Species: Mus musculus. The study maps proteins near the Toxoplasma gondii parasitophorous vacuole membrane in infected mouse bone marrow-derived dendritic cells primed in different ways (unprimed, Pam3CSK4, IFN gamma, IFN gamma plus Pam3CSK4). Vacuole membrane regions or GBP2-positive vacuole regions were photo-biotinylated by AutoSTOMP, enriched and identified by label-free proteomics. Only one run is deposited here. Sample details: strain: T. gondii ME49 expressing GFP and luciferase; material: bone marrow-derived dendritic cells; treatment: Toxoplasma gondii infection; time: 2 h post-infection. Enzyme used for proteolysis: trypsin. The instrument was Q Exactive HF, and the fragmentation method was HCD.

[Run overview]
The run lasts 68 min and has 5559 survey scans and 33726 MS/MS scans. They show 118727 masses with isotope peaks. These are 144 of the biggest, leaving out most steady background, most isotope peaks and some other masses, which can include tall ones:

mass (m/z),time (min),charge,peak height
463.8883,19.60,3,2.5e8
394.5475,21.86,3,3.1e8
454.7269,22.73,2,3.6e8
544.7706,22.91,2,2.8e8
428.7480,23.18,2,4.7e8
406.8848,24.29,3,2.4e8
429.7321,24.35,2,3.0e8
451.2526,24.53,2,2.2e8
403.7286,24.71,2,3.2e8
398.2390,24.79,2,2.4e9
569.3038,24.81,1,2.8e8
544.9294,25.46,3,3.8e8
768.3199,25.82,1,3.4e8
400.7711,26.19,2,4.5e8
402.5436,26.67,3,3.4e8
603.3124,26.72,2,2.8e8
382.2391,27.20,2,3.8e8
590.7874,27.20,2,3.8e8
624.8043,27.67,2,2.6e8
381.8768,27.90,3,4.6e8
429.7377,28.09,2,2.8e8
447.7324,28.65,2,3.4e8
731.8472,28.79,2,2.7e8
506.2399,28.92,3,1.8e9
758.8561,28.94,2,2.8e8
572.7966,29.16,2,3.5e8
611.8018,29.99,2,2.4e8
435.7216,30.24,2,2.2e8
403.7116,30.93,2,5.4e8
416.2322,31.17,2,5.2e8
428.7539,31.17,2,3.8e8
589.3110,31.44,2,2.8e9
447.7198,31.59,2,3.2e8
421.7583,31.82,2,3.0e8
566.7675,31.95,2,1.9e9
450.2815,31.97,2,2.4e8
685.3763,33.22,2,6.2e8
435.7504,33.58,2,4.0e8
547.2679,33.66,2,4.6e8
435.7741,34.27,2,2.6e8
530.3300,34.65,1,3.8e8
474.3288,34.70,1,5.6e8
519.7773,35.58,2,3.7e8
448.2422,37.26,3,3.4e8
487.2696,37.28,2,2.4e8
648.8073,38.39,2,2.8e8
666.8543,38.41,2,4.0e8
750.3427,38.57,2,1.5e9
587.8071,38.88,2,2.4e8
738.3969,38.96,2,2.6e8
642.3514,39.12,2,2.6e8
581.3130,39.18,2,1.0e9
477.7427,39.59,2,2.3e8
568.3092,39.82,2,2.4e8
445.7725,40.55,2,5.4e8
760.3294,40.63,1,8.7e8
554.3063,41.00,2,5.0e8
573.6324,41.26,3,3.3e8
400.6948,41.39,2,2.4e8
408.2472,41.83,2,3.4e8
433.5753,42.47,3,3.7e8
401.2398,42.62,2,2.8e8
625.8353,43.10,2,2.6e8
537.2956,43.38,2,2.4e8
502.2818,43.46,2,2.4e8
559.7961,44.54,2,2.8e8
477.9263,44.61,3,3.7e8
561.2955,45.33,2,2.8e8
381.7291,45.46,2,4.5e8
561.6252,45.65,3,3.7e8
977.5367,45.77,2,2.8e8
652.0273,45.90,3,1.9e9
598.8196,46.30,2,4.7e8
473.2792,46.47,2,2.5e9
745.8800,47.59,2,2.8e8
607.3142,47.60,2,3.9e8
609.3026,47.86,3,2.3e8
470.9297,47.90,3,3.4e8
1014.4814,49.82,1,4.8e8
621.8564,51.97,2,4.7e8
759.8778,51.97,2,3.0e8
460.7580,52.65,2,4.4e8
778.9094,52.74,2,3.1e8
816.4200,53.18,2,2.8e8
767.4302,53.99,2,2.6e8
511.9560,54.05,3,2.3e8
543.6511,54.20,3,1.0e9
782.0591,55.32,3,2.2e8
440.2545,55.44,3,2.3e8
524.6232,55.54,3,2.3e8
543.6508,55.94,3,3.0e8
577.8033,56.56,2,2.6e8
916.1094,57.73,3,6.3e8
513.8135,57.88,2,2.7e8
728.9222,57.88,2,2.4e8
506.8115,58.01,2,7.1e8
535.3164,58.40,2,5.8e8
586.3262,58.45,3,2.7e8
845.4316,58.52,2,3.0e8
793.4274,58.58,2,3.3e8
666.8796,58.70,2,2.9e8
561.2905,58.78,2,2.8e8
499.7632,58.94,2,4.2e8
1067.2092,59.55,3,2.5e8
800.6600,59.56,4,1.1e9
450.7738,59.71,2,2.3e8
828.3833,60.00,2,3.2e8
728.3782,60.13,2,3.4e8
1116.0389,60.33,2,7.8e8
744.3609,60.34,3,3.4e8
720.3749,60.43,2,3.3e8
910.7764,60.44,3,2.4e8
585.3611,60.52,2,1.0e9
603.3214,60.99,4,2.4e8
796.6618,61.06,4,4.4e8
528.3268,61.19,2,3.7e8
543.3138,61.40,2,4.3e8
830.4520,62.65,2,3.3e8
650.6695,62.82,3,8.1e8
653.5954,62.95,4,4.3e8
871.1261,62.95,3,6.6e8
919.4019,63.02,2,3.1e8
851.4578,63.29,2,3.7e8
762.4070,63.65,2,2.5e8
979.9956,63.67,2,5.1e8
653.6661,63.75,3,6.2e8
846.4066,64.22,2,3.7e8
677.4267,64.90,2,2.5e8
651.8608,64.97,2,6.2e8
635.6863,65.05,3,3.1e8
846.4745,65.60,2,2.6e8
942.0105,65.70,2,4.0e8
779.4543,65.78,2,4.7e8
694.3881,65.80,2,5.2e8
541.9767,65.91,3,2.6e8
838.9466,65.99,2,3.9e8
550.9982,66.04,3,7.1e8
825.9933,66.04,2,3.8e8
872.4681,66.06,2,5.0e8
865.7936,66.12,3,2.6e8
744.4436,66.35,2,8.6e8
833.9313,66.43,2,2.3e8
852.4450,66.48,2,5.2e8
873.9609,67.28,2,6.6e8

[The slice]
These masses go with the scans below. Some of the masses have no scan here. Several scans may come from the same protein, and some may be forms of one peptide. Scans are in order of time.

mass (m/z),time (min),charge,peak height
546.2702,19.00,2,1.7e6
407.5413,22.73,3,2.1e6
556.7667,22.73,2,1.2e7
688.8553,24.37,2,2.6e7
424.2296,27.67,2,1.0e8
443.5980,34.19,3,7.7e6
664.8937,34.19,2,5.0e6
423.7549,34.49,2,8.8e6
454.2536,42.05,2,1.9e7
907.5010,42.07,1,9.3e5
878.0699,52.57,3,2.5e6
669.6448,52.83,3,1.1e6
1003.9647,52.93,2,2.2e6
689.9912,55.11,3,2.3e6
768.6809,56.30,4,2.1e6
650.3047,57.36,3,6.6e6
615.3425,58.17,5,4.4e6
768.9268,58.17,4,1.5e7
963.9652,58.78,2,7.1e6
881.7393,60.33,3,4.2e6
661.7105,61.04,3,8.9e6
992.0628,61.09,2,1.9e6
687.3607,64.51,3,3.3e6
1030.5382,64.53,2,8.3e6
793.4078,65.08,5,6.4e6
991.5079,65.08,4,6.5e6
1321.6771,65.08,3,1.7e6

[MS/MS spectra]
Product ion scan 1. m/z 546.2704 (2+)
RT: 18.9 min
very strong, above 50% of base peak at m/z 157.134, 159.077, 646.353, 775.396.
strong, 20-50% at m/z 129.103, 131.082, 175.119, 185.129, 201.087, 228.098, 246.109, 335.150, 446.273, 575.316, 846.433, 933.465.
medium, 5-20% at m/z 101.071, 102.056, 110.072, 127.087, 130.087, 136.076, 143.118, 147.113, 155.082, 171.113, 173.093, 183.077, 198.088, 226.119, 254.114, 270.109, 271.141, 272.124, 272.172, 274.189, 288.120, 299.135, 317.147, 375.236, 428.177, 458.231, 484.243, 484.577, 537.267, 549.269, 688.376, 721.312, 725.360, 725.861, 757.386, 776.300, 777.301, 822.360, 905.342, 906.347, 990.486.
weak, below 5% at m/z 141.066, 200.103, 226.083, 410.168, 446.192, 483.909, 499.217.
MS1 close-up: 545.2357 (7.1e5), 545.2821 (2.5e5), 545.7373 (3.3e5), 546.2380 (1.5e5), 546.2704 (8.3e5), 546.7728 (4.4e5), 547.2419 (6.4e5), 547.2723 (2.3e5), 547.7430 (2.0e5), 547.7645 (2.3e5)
Fragment matches: 175.119 = y1; 274.189 = y2; 375.236 = y3; 446.273 = y4; 575.316 = y5; 646.353 = y6; 775.396 = y7; 846.433 = y8; 933.465 = y9; 990.486 = y10; 159.077 = b2; 246.109 = b3; 317.147 = b4; 446.192 = b5; 757.386 = y7-H2O; 458.231 = y9-H2O++; 141.066 = b2-H2O; 228.098 = b3-H2O; 299.135 = b4-H2O; 428.177 = b5-H2O; 499.217 = b6-H2O; 131.082 = a2; 537.267 = prec-H2O++; 155.082 = AT-H2O internal; 173.093 = AT internal; 183.077 = AE-H2O internal; 201.087 = AE internal; 254.114 = AEA-H2O internal; 270.109 = SAE-H2O internal; 272.124 = AEA internal; 288.120 = SAE internal; 102.056 = Imm-E
Best candidate: TGSAEAEATVR
Posterior probability: 0.99
Lower-ranked matches: none found
Protein: SH3 domain and tetratricopeptide repeats 1 (Sh3tc1, G3X9F6)

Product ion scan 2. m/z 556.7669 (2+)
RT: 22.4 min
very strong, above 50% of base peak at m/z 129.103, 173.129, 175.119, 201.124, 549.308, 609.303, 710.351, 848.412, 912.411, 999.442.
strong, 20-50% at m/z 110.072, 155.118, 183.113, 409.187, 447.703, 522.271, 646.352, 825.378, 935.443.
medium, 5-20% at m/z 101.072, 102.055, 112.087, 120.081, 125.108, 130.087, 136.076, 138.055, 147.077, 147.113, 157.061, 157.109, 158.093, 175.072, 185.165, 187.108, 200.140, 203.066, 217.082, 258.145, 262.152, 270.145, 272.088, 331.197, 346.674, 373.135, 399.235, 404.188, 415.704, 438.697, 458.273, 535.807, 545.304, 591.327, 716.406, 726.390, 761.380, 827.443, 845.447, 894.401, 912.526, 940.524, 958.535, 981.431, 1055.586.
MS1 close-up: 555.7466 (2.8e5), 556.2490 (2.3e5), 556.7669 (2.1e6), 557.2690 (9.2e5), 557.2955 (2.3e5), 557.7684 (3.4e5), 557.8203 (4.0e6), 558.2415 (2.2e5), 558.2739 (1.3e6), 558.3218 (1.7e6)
Fragment matches: 175.119 = y1; 262.152 = y2; 409.187 = y3; 522.271 = y4; 609.303 = y5; 710.351 = y6; 825.378 = y7; 912.411 = y8; 999.442 = y9; 201.124 = b2; 157.109 = y1-H2O; 158.093 = y1-NH3; 458.273 = y4-CH4SO; 545.304 = y5-CH4SO; 646.352 = y6-CH4SO; 346.674 = y6-H2O++; 761.380 = y7-CH4SO; 404.188 = y7-H2O++; 848.412 = y8-CH4SO; 894.401 = y8-H2O; 447.703 = y8-H2O++; 935.443 = y9-CH4SO; 981.431 = y9-H2O; 183.113 = b2-H2O; 270.145 = b3-H2O; 173.129 = a2; 147.077 = SS-CO internal; 157.061 = SS-H2O internal; 175.072 = SS internal; 203.066 = SD internal; 217.082 = DT internal; 112.087 = Imm-R-NH3
Best candidate: LSSDTSLM[+15.9949]SR
Posterior probability: 0.99
Lower-ranked matches: none found
Protein: Antigen peptide transporter 2 (Tap2, P36371)

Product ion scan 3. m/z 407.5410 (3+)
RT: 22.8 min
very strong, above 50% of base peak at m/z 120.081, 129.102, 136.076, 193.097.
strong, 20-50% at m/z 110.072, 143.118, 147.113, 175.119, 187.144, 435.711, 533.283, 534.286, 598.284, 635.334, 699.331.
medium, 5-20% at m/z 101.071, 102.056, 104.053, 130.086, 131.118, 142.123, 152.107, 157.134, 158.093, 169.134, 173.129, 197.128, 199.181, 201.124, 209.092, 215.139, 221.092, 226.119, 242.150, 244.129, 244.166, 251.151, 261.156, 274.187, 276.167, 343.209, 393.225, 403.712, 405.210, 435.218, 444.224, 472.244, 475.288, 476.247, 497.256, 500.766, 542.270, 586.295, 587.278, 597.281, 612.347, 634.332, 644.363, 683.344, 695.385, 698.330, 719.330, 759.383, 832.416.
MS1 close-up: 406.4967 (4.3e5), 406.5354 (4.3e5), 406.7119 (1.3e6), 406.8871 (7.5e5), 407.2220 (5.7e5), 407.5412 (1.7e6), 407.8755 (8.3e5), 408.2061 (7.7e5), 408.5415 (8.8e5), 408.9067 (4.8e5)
Fragment matches: 147.113 = y1; 261.156 = y2; 612.347 = y5; 759.383 = y6; 444.224 = y7++; 500.766 = y8++; 221.092 = b2; 129.102 = y1-H2O; 130.086 = y1-NH3; 244.129 = y2-NH3; 695.385 = y6-CH4SO; 435.218 = y7-H2O++; 435.711 = y7-NH3++; 193.097 = a2; 405.210 = YIQ internal; 101.071 = Imm-Q; 104.053 = Imm-M; 110.072 = Imm-H; 136.076 = Imm-Y
Best candidate: GYIQM[+15.9949]THLNK
Posterior probability: 0.99
Lower-ranked matches: none found
Protein: Multidrug resistance-associated protein 1 (Abcc1, O35379)

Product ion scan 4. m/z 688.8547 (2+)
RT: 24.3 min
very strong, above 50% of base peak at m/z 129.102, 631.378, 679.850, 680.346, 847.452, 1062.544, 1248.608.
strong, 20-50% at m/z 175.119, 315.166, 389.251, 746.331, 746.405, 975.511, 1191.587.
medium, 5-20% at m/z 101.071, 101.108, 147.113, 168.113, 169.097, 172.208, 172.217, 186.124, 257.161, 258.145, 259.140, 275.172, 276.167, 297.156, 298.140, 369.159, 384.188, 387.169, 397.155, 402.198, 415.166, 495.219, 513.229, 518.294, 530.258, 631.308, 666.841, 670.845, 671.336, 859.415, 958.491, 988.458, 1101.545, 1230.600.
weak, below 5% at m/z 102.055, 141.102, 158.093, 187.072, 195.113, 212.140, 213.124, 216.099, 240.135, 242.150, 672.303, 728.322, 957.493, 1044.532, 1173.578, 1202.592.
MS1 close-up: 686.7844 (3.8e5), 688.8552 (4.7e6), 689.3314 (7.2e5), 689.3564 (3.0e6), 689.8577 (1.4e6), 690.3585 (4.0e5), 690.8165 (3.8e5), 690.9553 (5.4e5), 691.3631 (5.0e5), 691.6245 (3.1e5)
Fragment matches: 175.119 = y1; 276.167 = y2; 389.251 = y3; 518.294 = y4; 631.378 = y5; 746.405 = y6; 847.452 = y7; 975.511 = y8; 1062.544 = y9; 1191.587 = y10; 1248.608 = y11; 186.124 = b2; 315.166 = b3; 402.198 = b4; 530.258 = b5; 631.308 = b6; 746.331 = b7; 859.415 = b8; 988.458 = b9; 1101.545 = b10; 1202.592 = b11; 158.093 = y1-NH3; 259.140 = y2-NH3; 957.493 = y8-H2O; 958.491 = y8-NH3; 1044.532 = y9-H2O; 1173.578 = y10-H2O; 1230.600 = y11-H2O; 168.113 = b2-H2O; 169.097 = b2-NH3; 297.156 = b3-H2O; 298.140 = b3-NH3; 384.188 = b4-H2O; 513.229 = b5-NH3; 728.322 = b7-H2O; 101.108 = a1; 679.850 = prec-H2O++; 680.346 = prec-NH3++; 187.072 = GE internal; 216.099 = SQ internal; 101.071 = Imm-Q; 102.055 = Imm-E
Best candidate: KGESQTDIEITR
Posterior probability: 0.99
Lower-ranked matches: none found
Protein: T-complex protein 1 subunit gamma (Cct3, P80318)

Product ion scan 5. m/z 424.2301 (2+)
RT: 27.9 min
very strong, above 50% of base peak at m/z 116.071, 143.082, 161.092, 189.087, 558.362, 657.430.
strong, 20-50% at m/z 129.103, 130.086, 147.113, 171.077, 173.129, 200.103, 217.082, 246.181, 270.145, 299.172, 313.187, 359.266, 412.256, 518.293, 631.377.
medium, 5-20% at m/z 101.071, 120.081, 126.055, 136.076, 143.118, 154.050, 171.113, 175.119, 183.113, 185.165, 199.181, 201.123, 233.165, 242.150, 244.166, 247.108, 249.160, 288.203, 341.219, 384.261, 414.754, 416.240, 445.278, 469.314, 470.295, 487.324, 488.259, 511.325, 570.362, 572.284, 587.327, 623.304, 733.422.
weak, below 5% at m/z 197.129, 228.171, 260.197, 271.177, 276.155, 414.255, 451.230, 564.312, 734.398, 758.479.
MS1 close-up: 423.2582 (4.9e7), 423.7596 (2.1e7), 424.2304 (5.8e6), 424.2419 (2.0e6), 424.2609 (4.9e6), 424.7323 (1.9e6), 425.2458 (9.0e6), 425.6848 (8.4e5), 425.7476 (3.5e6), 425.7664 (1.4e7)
Fragment matches: 175.119 = y1; 288.203 = y2; 518.293 = y4; 631.377 = y5; 217.082 = b2; 271.177 = y2-NH3; 189.087 = a2
Best candidate: SEITELR
Posterior probability: 0.60
Lower-ranked matches: another sequence or form (confidence 0.40)
Probably co-isolated: STVAQLVK [z=2] - 147.113 = y1; 246.181 = y2; 359.266 = y3; 487.324 = y4; 558.362 = y5; 657.430 = y6; 758.479 = y7

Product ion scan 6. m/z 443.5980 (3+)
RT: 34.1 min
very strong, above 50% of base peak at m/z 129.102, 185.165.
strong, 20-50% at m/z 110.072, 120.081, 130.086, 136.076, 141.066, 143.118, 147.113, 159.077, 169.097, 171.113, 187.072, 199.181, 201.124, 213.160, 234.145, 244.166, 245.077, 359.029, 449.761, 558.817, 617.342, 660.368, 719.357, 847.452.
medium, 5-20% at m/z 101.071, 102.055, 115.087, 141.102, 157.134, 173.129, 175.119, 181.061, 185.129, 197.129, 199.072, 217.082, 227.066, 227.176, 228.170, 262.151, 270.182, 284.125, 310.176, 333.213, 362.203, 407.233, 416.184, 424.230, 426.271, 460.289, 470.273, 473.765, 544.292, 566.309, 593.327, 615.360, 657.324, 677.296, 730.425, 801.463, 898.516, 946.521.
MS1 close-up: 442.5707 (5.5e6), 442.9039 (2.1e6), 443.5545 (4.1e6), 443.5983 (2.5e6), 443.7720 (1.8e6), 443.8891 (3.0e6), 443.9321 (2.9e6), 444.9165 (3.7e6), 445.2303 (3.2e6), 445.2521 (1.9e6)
Fragment matches: 147.113 = y1; 234.145 = y2; 362.203 = y3; 719.357 = y6; 847.452 = y7; 424.230 = y7++; 946.521 = y8; 473.765 = y8++; 558.817 = y10++; 615.360 = y11++; 213.160 = b2; 270.182 = b3; 129.102 = y1-H2O; 130.086 = y1-NH3; 185.165 = a2; 101.071 = Imm-Q; 102.055 = Imm-E
Best candidate: VIGIVKDEIQSK
Posterior probability: 0.99
Lower-ranked matches: none found
Protein: Immunity-related GTPase family M protein 3 (Igtp, Q9DCE9)
Probably co-isolated: ADEDPALFHSVK [z=3] - 187.072 = b2; 333.213 = y3; 470.273 = y4; 617.342 = y5; 730.425 = y6; 801.463 = y7; 898.516 = y8

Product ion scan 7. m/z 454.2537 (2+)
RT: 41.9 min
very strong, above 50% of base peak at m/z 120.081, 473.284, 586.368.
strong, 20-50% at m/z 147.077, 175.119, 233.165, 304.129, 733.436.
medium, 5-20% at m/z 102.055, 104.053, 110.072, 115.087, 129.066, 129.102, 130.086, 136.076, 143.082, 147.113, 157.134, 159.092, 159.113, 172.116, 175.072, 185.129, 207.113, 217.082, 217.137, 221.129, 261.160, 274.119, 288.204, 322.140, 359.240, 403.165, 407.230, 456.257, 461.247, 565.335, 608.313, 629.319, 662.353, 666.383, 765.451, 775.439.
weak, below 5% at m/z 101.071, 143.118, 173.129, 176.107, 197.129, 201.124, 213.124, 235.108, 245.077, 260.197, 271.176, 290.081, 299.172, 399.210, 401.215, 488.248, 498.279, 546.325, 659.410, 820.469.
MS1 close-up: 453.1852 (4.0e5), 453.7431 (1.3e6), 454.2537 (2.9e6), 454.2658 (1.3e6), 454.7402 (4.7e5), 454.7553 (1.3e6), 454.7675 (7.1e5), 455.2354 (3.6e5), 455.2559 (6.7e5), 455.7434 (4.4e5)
Fragment matches: 175.119 = y1; 288.204 = y2; 359.240 = y3; 473.284 = y4; 586.368 = y5; 733.436 = y6; 820.469 = y7; 175.072 = b2; 322.140 = b3; 271.176 = y2-NH3; 456.257 = y4-NH3; 304.129 = b3-H2O; 147.077 = a2; 157.134 = AL-CO internal; 185.129 = AL internal; 207.113 = SF-CO internal; 233.165 = FI-CO internal; 235.108 = SF internal; 261.160 = FI internal; 299.172 = INA internal; 120.081 = Imm-F
Best candidate: SSFINALR
Posterior probability: 0.99
Lower-ranked matches: none found
Protein: Immunity-related GTPase family M protein 3 (Igtp, Q9DCE9) (or a close relative)

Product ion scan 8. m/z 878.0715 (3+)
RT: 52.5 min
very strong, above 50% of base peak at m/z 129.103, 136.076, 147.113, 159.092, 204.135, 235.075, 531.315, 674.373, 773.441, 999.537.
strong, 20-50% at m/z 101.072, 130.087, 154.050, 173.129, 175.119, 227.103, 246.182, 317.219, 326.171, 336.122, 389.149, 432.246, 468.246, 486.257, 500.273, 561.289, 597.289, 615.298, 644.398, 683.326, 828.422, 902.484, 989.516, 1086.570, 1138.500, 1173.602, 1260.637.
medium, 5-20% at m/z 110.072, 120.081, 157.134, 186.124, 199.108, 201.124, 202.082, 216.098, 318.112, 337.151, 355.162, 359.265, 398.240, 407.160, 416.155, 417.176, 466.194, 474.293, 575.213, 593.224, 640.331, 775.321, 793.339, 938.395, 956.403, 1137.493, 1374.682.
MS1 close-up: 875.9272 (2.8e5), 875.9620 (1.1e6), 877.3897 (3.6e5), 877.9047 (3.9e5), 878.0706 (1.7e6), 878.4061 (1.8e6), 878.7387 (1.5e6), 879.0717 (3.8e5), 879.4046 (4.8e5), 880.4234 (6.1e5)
Fragment matches: 147.113 = y1; 204.135 = y2; 317.219 = y3; 432.246 = y4; 561.289 = y5; 674.373 = y6; 773.441 = y7; 902.484 = y8; 999.537 = y9; 500.273 = y9++; 1086.570 = y10; 1173.602 = y11; 1260.637 = y12; 1374.682 = y13; 235.075 = b2; 336.122 = b3; 407.160 = b4; 593.224 = b6; 793.339 = b8; 956.403 = b9; 129.103 = y1-H2O; 130.087 = y1-NH3; 186.124 = y2-H2O; 318.112 = b3-H2O; 389.149 = b4-H2O; 575.213 = b6-H2O; 938.395 = b9-H2O; 173.129 = SL-CO internal; 199.108 = PE-CO internal; 201.124 = SL internal; 202.082 = NS internal; 216.098 = SQ internal; 227.103 = PE internal; 326.171 = PEV internal; 417.176 = SSQN internal; 466.194 = YSSQ internal; 683.326 = PEVIED internal; 101.072 = Imm-Q; 136.076 = Imm-Y
Best candidate: SM[+15.9949]TAGESLYSSQNSSSPEVIEDIGK
Posterior probability: 0.99
Lower-ranked matches: none found
Protein: Immunity-related GTPase family M protein 3 (Igtp, Q9DCE9)

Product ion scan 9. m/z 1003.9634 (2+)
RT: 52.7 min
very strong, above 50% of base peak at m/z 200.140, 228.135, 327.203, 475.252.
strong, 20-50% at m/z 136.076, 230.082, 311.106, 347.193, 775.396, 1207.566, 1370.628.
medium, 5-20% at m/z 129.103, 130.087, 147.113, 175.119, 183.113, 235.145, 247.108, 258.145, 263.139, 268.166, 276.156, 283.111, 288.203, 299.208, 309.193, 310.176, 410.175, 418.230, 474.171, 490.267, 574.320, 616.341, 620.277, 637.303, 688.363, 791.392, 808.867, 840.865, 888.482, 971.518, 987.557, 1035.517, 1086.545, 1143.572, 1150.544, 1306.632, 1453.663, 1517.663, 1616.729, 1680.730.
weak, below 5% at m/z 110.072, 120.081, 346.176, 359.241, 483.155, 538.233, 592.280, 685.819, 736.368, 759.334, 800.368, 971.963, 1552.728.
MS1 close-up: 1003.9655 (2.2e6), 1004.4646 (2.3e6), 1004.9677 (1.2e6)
Fragment matches: 147.113 = y1; 276.156 = y2; 347.193 = y3; 418.230 = y4; 475.252 = y5; 574.320 = y6; 688.363 = y7; 775.396 = y8; 888.482 = y9; 1035.517 = y10; 1150.544 = y11; 1207.566 = y12; 1370.628 = y13; 685.819 = y13++; 1517.663 = y14; 759.334 = y14++; 1680.730 = y15; 840.865 = y15++; 228.135 = b2; 327.203 = b3; 490.267 = b4; 637.303 = b5; 800.368 = b6; 129.103 = y1-H2O; 130.087 = y1-NH3; 258.145 = y2-H2O; 971.518 = y10-CH4SO; 1086.545 = y11-CH4SO; 1143.572 = y12-CH4SO; 1306.632 = y13-CH4SO; 1453.663 = y14-CH4SO; 1616.729 = y15-CH4SO; 808.867 = y15-CH4SO++; 309.193 = b3-H2O; 310.176 = b3-NH3; 620.277 = b5-NH3; 736.368 = b6-CH4SO; 200.140 = a2; 299.208 = a3; 971.963 = prec-CH4SO++; 235.145 = VY-CO internal; 263.139 = VY internal; 283.111 = YM[+15.9949]-CO internal; 311.106 = YM[+15.9949] internal; 410.175 = VYM[+15.9949] internal; 474.171 = YM[+15.9949]Y internal; 483.155 = M[+15.9949]YGD internal; 136.076 = Imm-Y
Best candidate: NLVYM[+15.9949]YGDM[+15.9949]LSNVGAAEK
Posterior probability: 0.99
Lower-ranked matches: none found
Protein: Antigen peptide transporter 2 (Tap2, P36371)

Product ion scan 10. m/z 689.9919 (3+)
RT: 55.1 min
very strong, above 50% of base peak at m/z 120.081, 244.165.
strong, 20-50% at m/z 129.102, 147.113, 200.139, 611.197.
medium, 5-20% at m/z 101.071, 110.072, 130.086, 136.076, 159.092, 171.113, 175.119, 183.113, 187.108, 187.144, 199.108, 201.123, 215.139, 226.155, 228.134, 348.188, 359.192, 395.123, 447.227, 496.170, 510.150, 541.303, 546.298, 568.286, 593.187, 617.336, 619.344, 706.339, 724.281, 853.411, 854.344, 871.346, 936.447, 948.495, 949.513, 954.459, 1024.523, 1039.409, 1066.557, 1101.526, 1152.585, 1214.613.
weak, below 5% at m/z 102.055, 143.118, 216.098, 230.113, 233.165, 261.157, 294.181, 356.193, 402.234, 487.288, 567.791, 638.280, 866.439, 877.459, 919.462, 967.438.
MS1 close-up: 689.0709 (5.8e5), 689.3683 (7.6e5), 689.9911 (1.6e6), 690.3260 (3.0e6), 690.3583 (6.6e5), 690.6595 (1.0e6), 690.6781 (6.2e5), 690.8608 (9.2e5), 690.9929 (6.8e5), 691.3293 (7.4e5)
Fragment matches: 147.113 = y1; 244.165 = y2; 359.192 = y3; 487.288 = y4; 638.280 = y5; 854.344 = y7; 967.438 = y8; 706.339 = b6; 853.411 = b7; 954.459 = b8; 1101.526 = b9; 1214.613 = b10; 129.102 = y1-H2O; 130.086 = y1-NH3; 226.155 = y2-H2O; 199.108 = b4-NH3++; 936.447 = b8-H2O; 143.118 = IG-CO internal; 171.113 = IG internal; 187.144 = IT-CO internal; 215.139 = IT internal; 395.123 = DC[+47.9847]K internal; 496.170 = TDC[+47.9847]K internal; 510.150 = DC[+47.9847]KD internal; 102.055 = Imm-E; 120.081 = Imm-F; 136.076 = Imm-Y
Best candidate: KIGDEYFTFITDC[+47.9847]KDPK
Posterior probability: 0.90
Lower-ranked matches: none found
Protein: T-complex protein 1 subunit gamma (Cct3, P80318)

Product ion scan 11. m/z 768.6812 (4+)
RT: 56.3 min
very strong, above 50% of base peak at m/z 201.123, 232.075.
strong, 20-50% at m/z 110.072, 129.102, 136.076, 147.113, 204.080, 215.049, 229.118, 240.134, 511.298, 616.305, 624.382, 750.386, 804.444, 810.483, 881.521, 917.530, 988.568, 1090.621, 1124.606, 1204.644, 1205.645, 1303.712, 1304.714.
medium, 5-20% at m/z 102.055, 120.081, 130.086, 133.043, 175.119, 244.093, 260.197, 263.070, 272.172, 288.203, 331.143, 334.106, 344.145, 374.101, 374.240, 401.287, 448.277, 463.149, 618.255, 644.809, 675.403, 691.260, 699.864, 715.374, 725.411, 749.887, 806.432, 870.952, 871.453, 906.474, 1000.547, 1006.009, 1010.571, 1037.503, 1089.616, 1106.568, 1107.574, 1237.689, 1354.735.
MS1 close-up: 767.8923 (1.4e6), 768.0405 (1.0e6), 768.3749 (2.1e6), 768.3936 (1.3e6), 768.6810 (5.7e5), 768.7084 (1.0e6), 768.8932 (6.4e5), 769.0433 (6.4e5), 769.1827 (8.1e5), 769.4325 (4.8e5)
Fragment matches: 147.113 = y1; 616.305 = y7; 715.374 = y8; 1000.547 = y11; 1354.735 = y15; 511.298 = b4; 129.102 = y1-H2O; 130.086 = y1-NH3; 725.411 = b13-H2O++; 102.055 = Imm-E; 110.072 = Imm-H; 120.081 = Imm-F
Best candidate: RPEKPVLQGLTFTLHPGTVTALVGPNGSGK
Posterior probability: 0.60
Lower-ranked matches: another sequence or form (confidence 0.40)
Protein: Antigen peptide transporter 2 (Tap2, P36371), if the peptide is right
Probably co-isolated: AC[+57.0215]VDTALENLSTLK [z=2] - 232.075 = b2; 260.197 = y2; 331.143 = b3; 448.277 = y4; 618.255 = b6; 675.403 = y6; 804.444 = y7; 917.530 = y8; 988.568 = y9; 1089.616 = y10; 1204.644 = y11; 1303.712 = y12

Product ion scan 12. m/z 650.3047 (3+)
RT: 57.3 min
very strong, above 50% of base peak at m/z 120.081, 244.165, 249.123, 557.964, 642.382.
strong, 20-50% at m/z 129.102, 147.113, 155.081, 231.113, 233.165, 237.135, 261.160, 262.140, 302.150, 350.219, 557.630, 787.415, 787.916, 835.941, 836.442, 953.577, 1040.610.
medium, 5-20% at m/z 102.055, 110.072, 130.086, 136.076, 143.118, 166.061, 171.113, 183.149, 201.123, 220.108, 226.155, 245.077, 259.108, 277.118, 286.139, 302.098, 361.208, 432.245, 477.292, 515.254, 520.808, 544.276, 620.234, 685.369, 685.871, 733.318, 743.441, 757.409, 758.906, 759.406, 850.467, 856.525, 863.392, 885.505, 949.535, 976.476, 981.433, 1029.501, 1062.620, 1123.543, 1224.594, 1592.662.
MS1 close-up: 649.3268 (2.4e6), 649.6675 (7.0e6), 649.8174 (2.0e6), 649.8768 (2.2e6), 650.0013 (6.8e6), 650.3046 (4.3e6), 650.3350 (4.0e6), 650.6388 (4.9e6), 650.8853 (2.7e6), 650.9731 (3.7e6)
Fragment matches: 147.113 = y1; 244.165 = y2; 863.392 = y7; 976.476 = y8; 1123.543 = y9; 1224.594 = y10; 171.113 = b2; 286.139 = b3; 129.102 = y1-H2O; 130.086 = y1-NH3; 226.155 = y2-H2O; 143.118 = a2; 302.098 = GDE internal; 102.055 = Imm-E; 120.081 = Imm-F; 136.076 = Imm-Y
Best candidate: IGDEYFTFITDC[+57.0215]KDPK
Posterior probability: 0.99
Lower-ranked matches: none found
Protein: T-complex protein 1 subunit gamma (Cct3, P80318)
Probably co-isolated: EFPGFLENQKDPLAVDK [z=3] - 262.140 = y2; 277.118 = b2; 361.208 = y3; 432.245 = y4; 642.382 = y6; 757.409 = y7; 885.505 = y8

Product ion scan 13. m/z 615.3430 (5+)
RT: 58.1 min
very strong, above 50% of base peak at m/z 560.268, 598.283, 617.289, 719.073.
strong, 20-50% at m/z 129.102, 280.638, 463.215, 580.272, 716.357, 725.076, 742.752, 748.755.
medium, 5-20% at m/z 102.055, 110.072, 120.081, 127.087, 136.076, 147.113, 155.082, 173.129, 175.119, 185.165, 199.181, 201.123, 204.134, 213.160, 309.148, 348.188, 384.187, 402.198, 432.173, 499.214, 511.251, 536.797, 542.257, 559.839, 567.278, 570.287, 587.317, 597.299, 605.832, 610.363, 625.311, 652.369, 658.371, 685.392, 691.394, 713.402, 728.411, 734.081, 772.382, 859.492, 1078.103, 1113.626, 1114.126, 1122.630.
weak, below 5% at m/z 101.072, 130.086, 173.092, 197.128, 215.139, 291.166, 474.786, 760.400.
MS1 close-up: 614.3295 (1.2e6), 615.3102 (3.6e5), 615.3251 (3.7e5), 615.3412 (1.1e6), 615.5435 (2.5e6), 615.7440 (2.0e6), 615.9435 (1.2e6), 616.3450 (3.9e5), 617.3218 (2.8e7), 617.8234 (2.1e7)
Fragment matches: 147.113 = y1; 204.134 = y2; 291.166 = y3; 348.188 = y4; 463.215 = y5; 560.268 = y6; 280.638 = y6++; 617.289 = y7; 309.148 = y7++; 716.357 = y8; 474.786 = b8++; 559.839 = b10++; 610.363 = b11++; 859.492 = b15++; 658.371 = b18+++; 691.394 = b19+++; 725.076 = b20+++; 1122.630 = b21++; 748.755 = b21+++; 129.102 = y1-H2O; 130.086 = y1-NH3; 542.257 = y6-H2O; 1078.103 = b20-H2O++; 1113.626 = b21-H2O++; 1114.126 = b21-NH3++; 127.087 = PG-CO internal; 155.082 = PG internal; 173.092 = TA internal; 173.129 = TV-CO internal; 185.165 = VL-CO internal; 197.128 = PV internal; 201.123 = TV internal; 213.160 = VL internal; 215.139 = LT internal; 101.072 = Imm-Q; 102.055 = Imm-E; 110.072 = Imm-H; 120.081 = Imm-F
Best candidate: RPEKPVLQGLTFTLHPGTVTALVGPN[+0.9840]GSGK
Posterior probability: 0.98
Lower-ranked matches: none found
Protein: Antigen peptide transporter 2 (Tap2, P36371)

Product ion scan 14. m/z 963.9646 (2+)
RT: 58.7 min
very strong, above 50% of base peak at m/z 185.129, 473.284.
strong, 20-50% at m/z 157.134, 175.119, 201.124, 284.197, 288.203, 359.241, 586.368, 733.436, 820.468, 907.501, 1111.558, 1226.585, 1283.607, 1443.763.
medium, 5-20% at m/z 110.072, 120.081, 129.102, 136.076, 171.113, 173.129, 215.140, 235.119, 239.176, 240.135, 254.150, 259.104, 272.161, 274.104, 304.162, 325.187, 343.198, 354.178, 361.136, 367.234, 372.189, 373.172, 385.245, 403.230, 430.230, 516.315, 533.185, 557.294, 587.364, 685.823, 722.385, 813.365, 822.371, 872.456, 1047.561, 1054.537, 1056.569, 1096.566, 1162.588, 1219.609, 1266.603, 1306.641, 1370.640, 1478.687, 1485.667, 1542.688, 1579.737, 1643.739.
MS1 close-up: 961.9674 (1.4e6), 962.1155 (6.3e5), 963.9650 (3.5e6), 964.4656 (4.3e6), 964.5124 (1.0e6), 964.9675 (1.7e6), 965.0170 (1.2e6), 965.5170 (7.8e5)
Compared with scan 7, this peptide measures about 1019.42 Da heavier. Shared peaks include that scan's y1, y2, y3, y4, y5, y6 and y7.
Fragment matches: 175.119 = y1; 288.203 = y2; 359.241 = y3; 473.284 = y4; 586.368 = y5; 733.436 = y6; 820.468 = y7; 907.501 = y8; 1054.537 = y9; 1111.558 = y10; 1226.585 = y11; 1283.607 = y12; 1370.640 = y13; 685.823 = y13++; 1485.667 = y14; 1542.688 = y15; 1643.739 = y16; 822.371 = y16++; 185.129 = b2; 284.197 = b3; 385.245 = b4; 557.294 = b6; 1047.561 = y10-CH4SO; 1162.588 = y11-CH4SO; 1219.609 = y12-CH4SO; 1306.641 = y13-CH4SO; 1478.687 = y15-CH4SO; 1579.737 = y16-CH4SO; 813.365 = y16-H2O++; 367.234 = b4-H2O; 157.134 = a2; 171.113 = AV internal; 173.129 = VT-CO internal; 201.124 = VT internal; 254.150 = AVT-H2O internal; 272.161 = AVT internal; 274.104 = TGD internal; 361.136 = TGDS internal; 373.172 = VTGD internal; 120.081 = Imm-F
Best candidate: IAVTGDSGN[+0.9840]GM[+15.9949]SSFINALR
Posterior probability: 0.99
Lower-ranked matches: none found
Protein: Immunity-related GTPase family M protein 3 (Igtp, Q9DCE9) (or a close relative)

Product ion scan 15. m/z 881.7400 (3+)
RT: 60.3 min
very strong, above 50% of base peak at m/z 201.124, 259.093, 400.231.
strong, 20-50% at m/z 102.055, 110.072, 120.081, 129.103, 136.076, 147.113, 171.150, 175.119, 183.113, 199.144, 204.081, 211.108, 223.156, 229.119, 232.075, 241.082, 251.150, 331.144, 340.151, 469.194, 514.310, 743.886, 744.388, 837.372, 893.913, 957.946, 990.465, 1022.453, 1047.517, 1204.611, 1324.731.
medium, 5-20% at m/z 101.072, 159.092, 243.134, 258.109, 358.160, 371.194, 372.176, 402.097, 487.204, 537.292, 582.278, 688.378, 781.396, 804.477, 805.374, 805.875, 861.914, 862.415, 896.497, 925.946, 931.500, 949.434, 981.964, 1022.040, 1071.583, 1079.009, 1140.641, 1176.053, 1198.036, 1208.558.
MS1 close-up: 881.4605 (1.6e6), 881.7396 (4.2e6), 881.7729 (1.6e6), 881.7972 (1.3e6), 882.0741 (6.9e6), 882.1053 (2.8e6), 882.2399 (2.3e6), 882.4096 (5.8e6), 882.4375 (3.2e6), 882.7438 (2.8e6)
Fragment matches: 175.119 = y1; 400.231 = y3; 537.292 = y4; 837.372 = y13++; 893.913 = y14++; 957.946 = y15++; 1079.009 = y17++; 229.119 = b2; 358.160 = b3; 487.204 = b4; 805.374 = y13-CH4SO++; 861.914 = y14-CH4SO++; 925.946 = y15-CH4SO++; 949.434 = y15-NH3++; 211.108 = b2-H2O; 340.151 = b3-H2O; 469.194 = b4-H2O; 582.278 = b5-H2O; 102.055 = a1; 201.124 = a2; 371.194 = LEQ internal; 372.176 = EEL internal; 101.072 = Imm-Q; 110.072 = Imm-H; 805.875 = y13-CH4SO++ M+1; 862.415 = y14-CH4SO++ M+1
Best candidate: EVEELEQLTQQLM[+15.9949]QDM[+15.9949]EHPQR
Posterior probability: 0.99
Lower-ranked matches: none found
Protein: Zyxin (Zyx, Q62523)

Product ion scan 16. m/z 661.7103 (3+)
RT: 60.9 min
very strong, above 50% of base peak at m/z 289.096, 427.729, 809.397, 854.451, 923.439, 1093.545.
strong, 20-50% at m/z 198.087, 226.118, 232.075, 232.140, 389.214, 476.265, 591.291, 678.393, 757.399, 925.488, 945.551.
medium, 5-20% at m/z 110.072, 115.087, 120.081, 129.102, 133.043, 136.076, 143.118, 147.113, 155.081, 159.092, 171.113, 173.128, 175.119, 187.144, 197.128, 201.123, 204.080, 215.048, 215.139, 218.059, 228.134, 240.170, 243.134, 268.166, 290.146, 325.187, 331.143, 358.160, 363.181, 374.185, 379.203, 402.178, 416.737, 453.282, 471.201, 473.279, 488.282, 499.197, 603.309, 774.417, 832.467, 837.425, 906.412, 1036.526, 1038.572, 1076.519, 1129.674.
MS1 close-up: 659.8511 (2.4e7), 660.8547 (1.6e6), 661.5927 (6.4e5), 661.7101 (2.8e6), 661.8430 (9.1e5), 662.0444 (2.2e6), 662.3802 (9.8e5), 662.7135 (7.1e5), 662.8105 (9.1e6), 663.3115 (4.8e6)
Fragment matches: 175.119 = y1; 232.140 = y2; 757.399 = y6; 379.203 = y6++; 854.451 = y7; 427.729 = y7++; 925.488 = y8; 1038.572 = y9; 453.282 = b4; 678.393 = b6; 832.467 = b8; 416.737 = b8++; 945.551 = b9; 473.279 = b9++; 1129.674 = b11; 837.425 = y7-NH3; 268.166 = PGI internal; 325.187 = PNL internal; 159.092 = Imm-W
Best candidate: KPNLPQPGILAPPWLEGR
Posterior probability: 0.99
Lower-ranked matches: none found
Protein: Antigen peptide transporter 2 (Tap2, P36371)

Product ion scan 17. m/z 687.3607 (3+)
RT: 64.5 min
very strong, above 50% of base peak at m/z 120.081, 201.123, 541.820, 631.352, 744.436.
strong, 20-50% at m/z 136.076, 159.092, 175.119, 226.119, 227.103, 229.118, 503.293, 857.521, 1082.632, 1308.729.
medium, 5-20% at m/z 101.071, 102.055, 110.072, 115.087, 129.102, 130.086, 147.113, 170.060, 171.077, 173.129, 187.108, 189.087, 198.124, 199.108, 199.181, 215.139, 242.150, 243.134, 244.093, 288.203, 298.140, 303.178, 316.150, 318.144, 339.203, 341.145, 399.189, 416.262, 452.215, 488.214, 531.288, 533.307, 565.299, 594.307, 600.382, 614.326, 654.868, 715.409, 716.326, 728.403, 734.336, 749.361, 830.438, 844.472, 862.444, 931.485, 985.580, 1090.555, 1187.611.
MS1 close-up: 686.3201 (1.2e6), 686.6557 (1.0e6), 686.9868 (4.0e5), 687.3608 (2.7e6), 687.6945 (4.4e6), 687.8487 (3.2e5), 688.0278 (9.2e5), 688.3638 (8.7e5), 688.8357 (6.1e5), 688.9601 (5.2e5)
Fragment matches: 175.119 = y1; 303.178 = y2; 416.262 = y3; 503.293 = y4; 631.352 = y5; 744.436 = y6; 857.521 = y7; 985.580 = y8; 1082.632 = y9; 541.820 = y9++; 1308.729 = y11; 654.868 = y11++; 728.403 = y12++; 229.118 = b2; 316.150 = b3; 614.326 = y5-NH3; 533.307 = y9-NH3++; 298.140 = b3-H2O; 399.189 = b4-H2O; 734.336 = b7-H2O; 201.123 = a2; 171.077 = ST-H2O internal; 189.087 = ST internal; 198.124 = PQ-CO internal; 199.108 = PE-CO internal; 226.119 = PQ internal; 227.103 = PE internal; 242.150 = QL internal; 339.203 = PQL internal; 452.215 = PEPQ internal; 565.299 = PEPQL internal; 101.071 = Imm-Q; 102.055 = Imm-E; 120.081 = Imm-F
Best candidate: DLSTSTFPEPQLLQSIQR
Posterior probability: 0.99
Lower-ranked matches: none found
Protein: Immunity-related GTPase family M protein 3 (Igtp, Q9DCE9) (or a close relative)

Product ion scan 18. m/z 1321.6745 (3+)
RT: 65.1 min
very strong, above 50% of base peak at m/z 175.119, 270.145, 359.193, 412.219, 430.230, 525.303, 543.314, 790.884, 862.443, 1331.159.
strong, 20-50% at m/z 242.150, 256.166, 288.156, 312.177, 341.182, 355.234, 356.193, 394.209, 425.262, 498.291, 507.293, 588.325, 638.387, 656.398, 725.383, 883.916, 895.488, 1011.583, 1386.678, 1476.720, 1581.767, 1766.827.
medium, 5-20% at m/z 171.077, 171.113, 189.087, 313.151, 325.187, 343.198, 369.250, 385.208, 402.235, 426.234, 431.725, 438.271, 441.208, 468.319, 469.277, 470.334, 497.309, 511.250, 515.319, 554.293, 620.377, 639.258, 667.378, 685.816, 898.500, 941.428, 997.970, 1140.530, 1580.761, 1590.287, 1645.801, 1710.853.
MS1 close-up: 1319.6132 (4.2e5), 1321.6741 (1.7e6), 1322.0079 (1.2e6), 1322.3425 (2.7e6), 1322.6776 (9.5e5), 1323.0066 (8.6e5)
Fragment matches: 175.119 = y1; 312.177 = y2; 425.262 = y3; 588.325 = y4; 725.383 = y5; 862.443 = y6; 431.725 = y6++; 1140.530 = y8; 685.816 = y10++; 1580.761 = y12; 790.884 = y12++; 1766.827 = y14; 883.916 = y14++; 941.428 = y15++; 997.970 = y16++; 1331.159 = y23++; 1476.720 = y25++; 1590.287 = y27++; 1710.853 = y29++; 189.087 = b2; 288.156 = b3; 359.193 = b4; 430.230 = b5; 543.314 = b6; 656.398 = b7; 898.500 = b9; 1011.583 = b10; 1386.678 = y24-NH3++; 1581.767 = y27-NH3++; 1645.801 = y28-NH3++; 171.077 = b2-H2O; 270.145 = b3-H2O; 341.182 = b4-H2O; 412.219 = b5-H2O; 525.303 = b6-H2O; 638.387 = b7-H2O; 402.235 = a5; 515.319 = a6; 171.113 = VA internal; 242.150 = LQ internal; 256.166 = AAL internal; 313.151 = PTGG internal; 343.198 = TVAA internal; 355.234 = LLQ internal; 356.193 = LQN internal; 369.250 = AALL internal; 441.208 = PTGGQ internal; 468.319 = QLLL internal; 469.277 = LLQN internal; 554.293 = PTGGQL internal
Best candidate: STVAALLQNLYQPTGGQLLLDGEPLTEYDHHYLHR
Posterior probability: 0.99
Lower-ranked matches: none found
Protein: Antigen peptide transporter 2 (Tap2, P36371)

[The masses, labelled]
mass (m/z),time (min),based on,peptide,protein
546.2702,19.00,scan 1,TGSAEAEATVR,Sh3tc1
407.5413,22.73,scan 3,GYIQM[+15.9949]THLNK,Abcc1
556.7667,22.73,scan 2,LSSDTSLM[+15.9949]SR,Tap2
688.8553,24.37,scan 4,KGESQTDIEITR,Cct3
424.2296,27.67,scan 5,SEITELR (uncertain),-
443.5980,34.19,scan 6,VIGIVKDEIQSK,Igtp
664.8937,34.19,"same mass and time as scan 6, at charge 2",VIGIVKDEIQSK,Igtp
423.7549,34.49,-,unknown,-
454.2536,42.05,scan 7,SSFINALR,Igtp (or a close relative)
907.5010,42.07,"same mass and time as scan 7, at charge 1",SSFINALR,Igtp (or a close relative)
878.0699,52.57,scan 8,SM[+15.9949]TAGESLYSSQNSSSPEVIEDIGK,Igtp
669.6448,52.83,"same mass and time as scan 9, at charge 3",NLVYM[+15.9949]YGDM[+15.9949]LSNVGAAEK,Tap2
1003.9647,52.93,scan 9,NLVYM[+15.9949]YGDM[+15.9949]LSNVGAAEK,Tap2
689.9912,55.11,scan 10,KIGDEYFTFITDC[+47.9847]KDPK,Cct3
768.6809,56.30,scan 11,RPEKPVLQGLTFTLHPGTVTALVGPNGSGK (uncertain),"Tap2, if the peptide is right"
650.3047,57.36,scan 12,IGDEYFTFITDC[+57.0215]KDPK,Cct3
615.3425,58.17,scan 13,RPEKPVLQGLTFTLHPGTVTALVGPN[+0.9840]GSGK,Tap2
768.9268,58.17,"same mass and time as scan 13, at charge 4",RPEKPVLQGLTFTLHPGTVTALVGPN[+0.9840]GSGK,Tap2
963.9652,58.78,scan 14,IAVTGDSGN[+0.9840]GM[+15.9949]SSFINALR,Igtp (or a close relative)
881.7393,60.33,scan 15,EVEELEQLTQQLM[+15.9949]QDM[+15.9949]EHPQR,Zyx
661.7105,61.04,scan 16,KPNLPQPGILAPPWLEGR,Tap2
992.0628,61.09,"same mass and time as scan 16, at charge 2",KPNLPQPGILAPPWLEGR,Tap2
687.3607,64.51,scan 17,DLSTSTFPEPQLLQSIQR,Igtp (or a close relative)
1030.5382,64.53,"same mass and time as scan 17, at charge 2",DLSTSTFPEPQLLQSIQR,Igtp (or a close relative)
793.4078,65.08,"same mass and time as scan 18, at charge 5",STVAALLQNLYQPTGGQLLLDGEPLTEYDHHYLHR,Tap2
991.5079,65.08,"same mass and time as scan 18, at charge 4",STVAALLQNLYQPTGGQLLLDGEPLTEYDHHYLHR,Tap2
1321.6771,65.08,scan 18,STVAALLQNLYQPTGGQLLLDGEPLTEYDHHYLHR,Tap2

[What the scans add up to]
- Scans 2, 9, 13, 16 and 18: 5 peptides of Antigen peptide transporter 2 (Tap2, P36371). These scans cover residues 252-261, 424-441, 449-466 and 479-543 of its 702 residues. Scan 11 may belong here too.
- Scans 4, 10 and 12: 3 peptides of T-complex protein 1 subunit gamma (Cct3, P80318). These scans cover residues 249-260 and 354-370 of its 545 residues.
- Scans 6, 7, 8, 14 and 17: 5 peptides of Immunity-related GTPase family M protein 3 (Igtp, Q9DCE9). These scans cover residues 35-59, 69-80, 87-105 and 204-221 of its 423 residues. 3 of the peptides could also come from a close relative.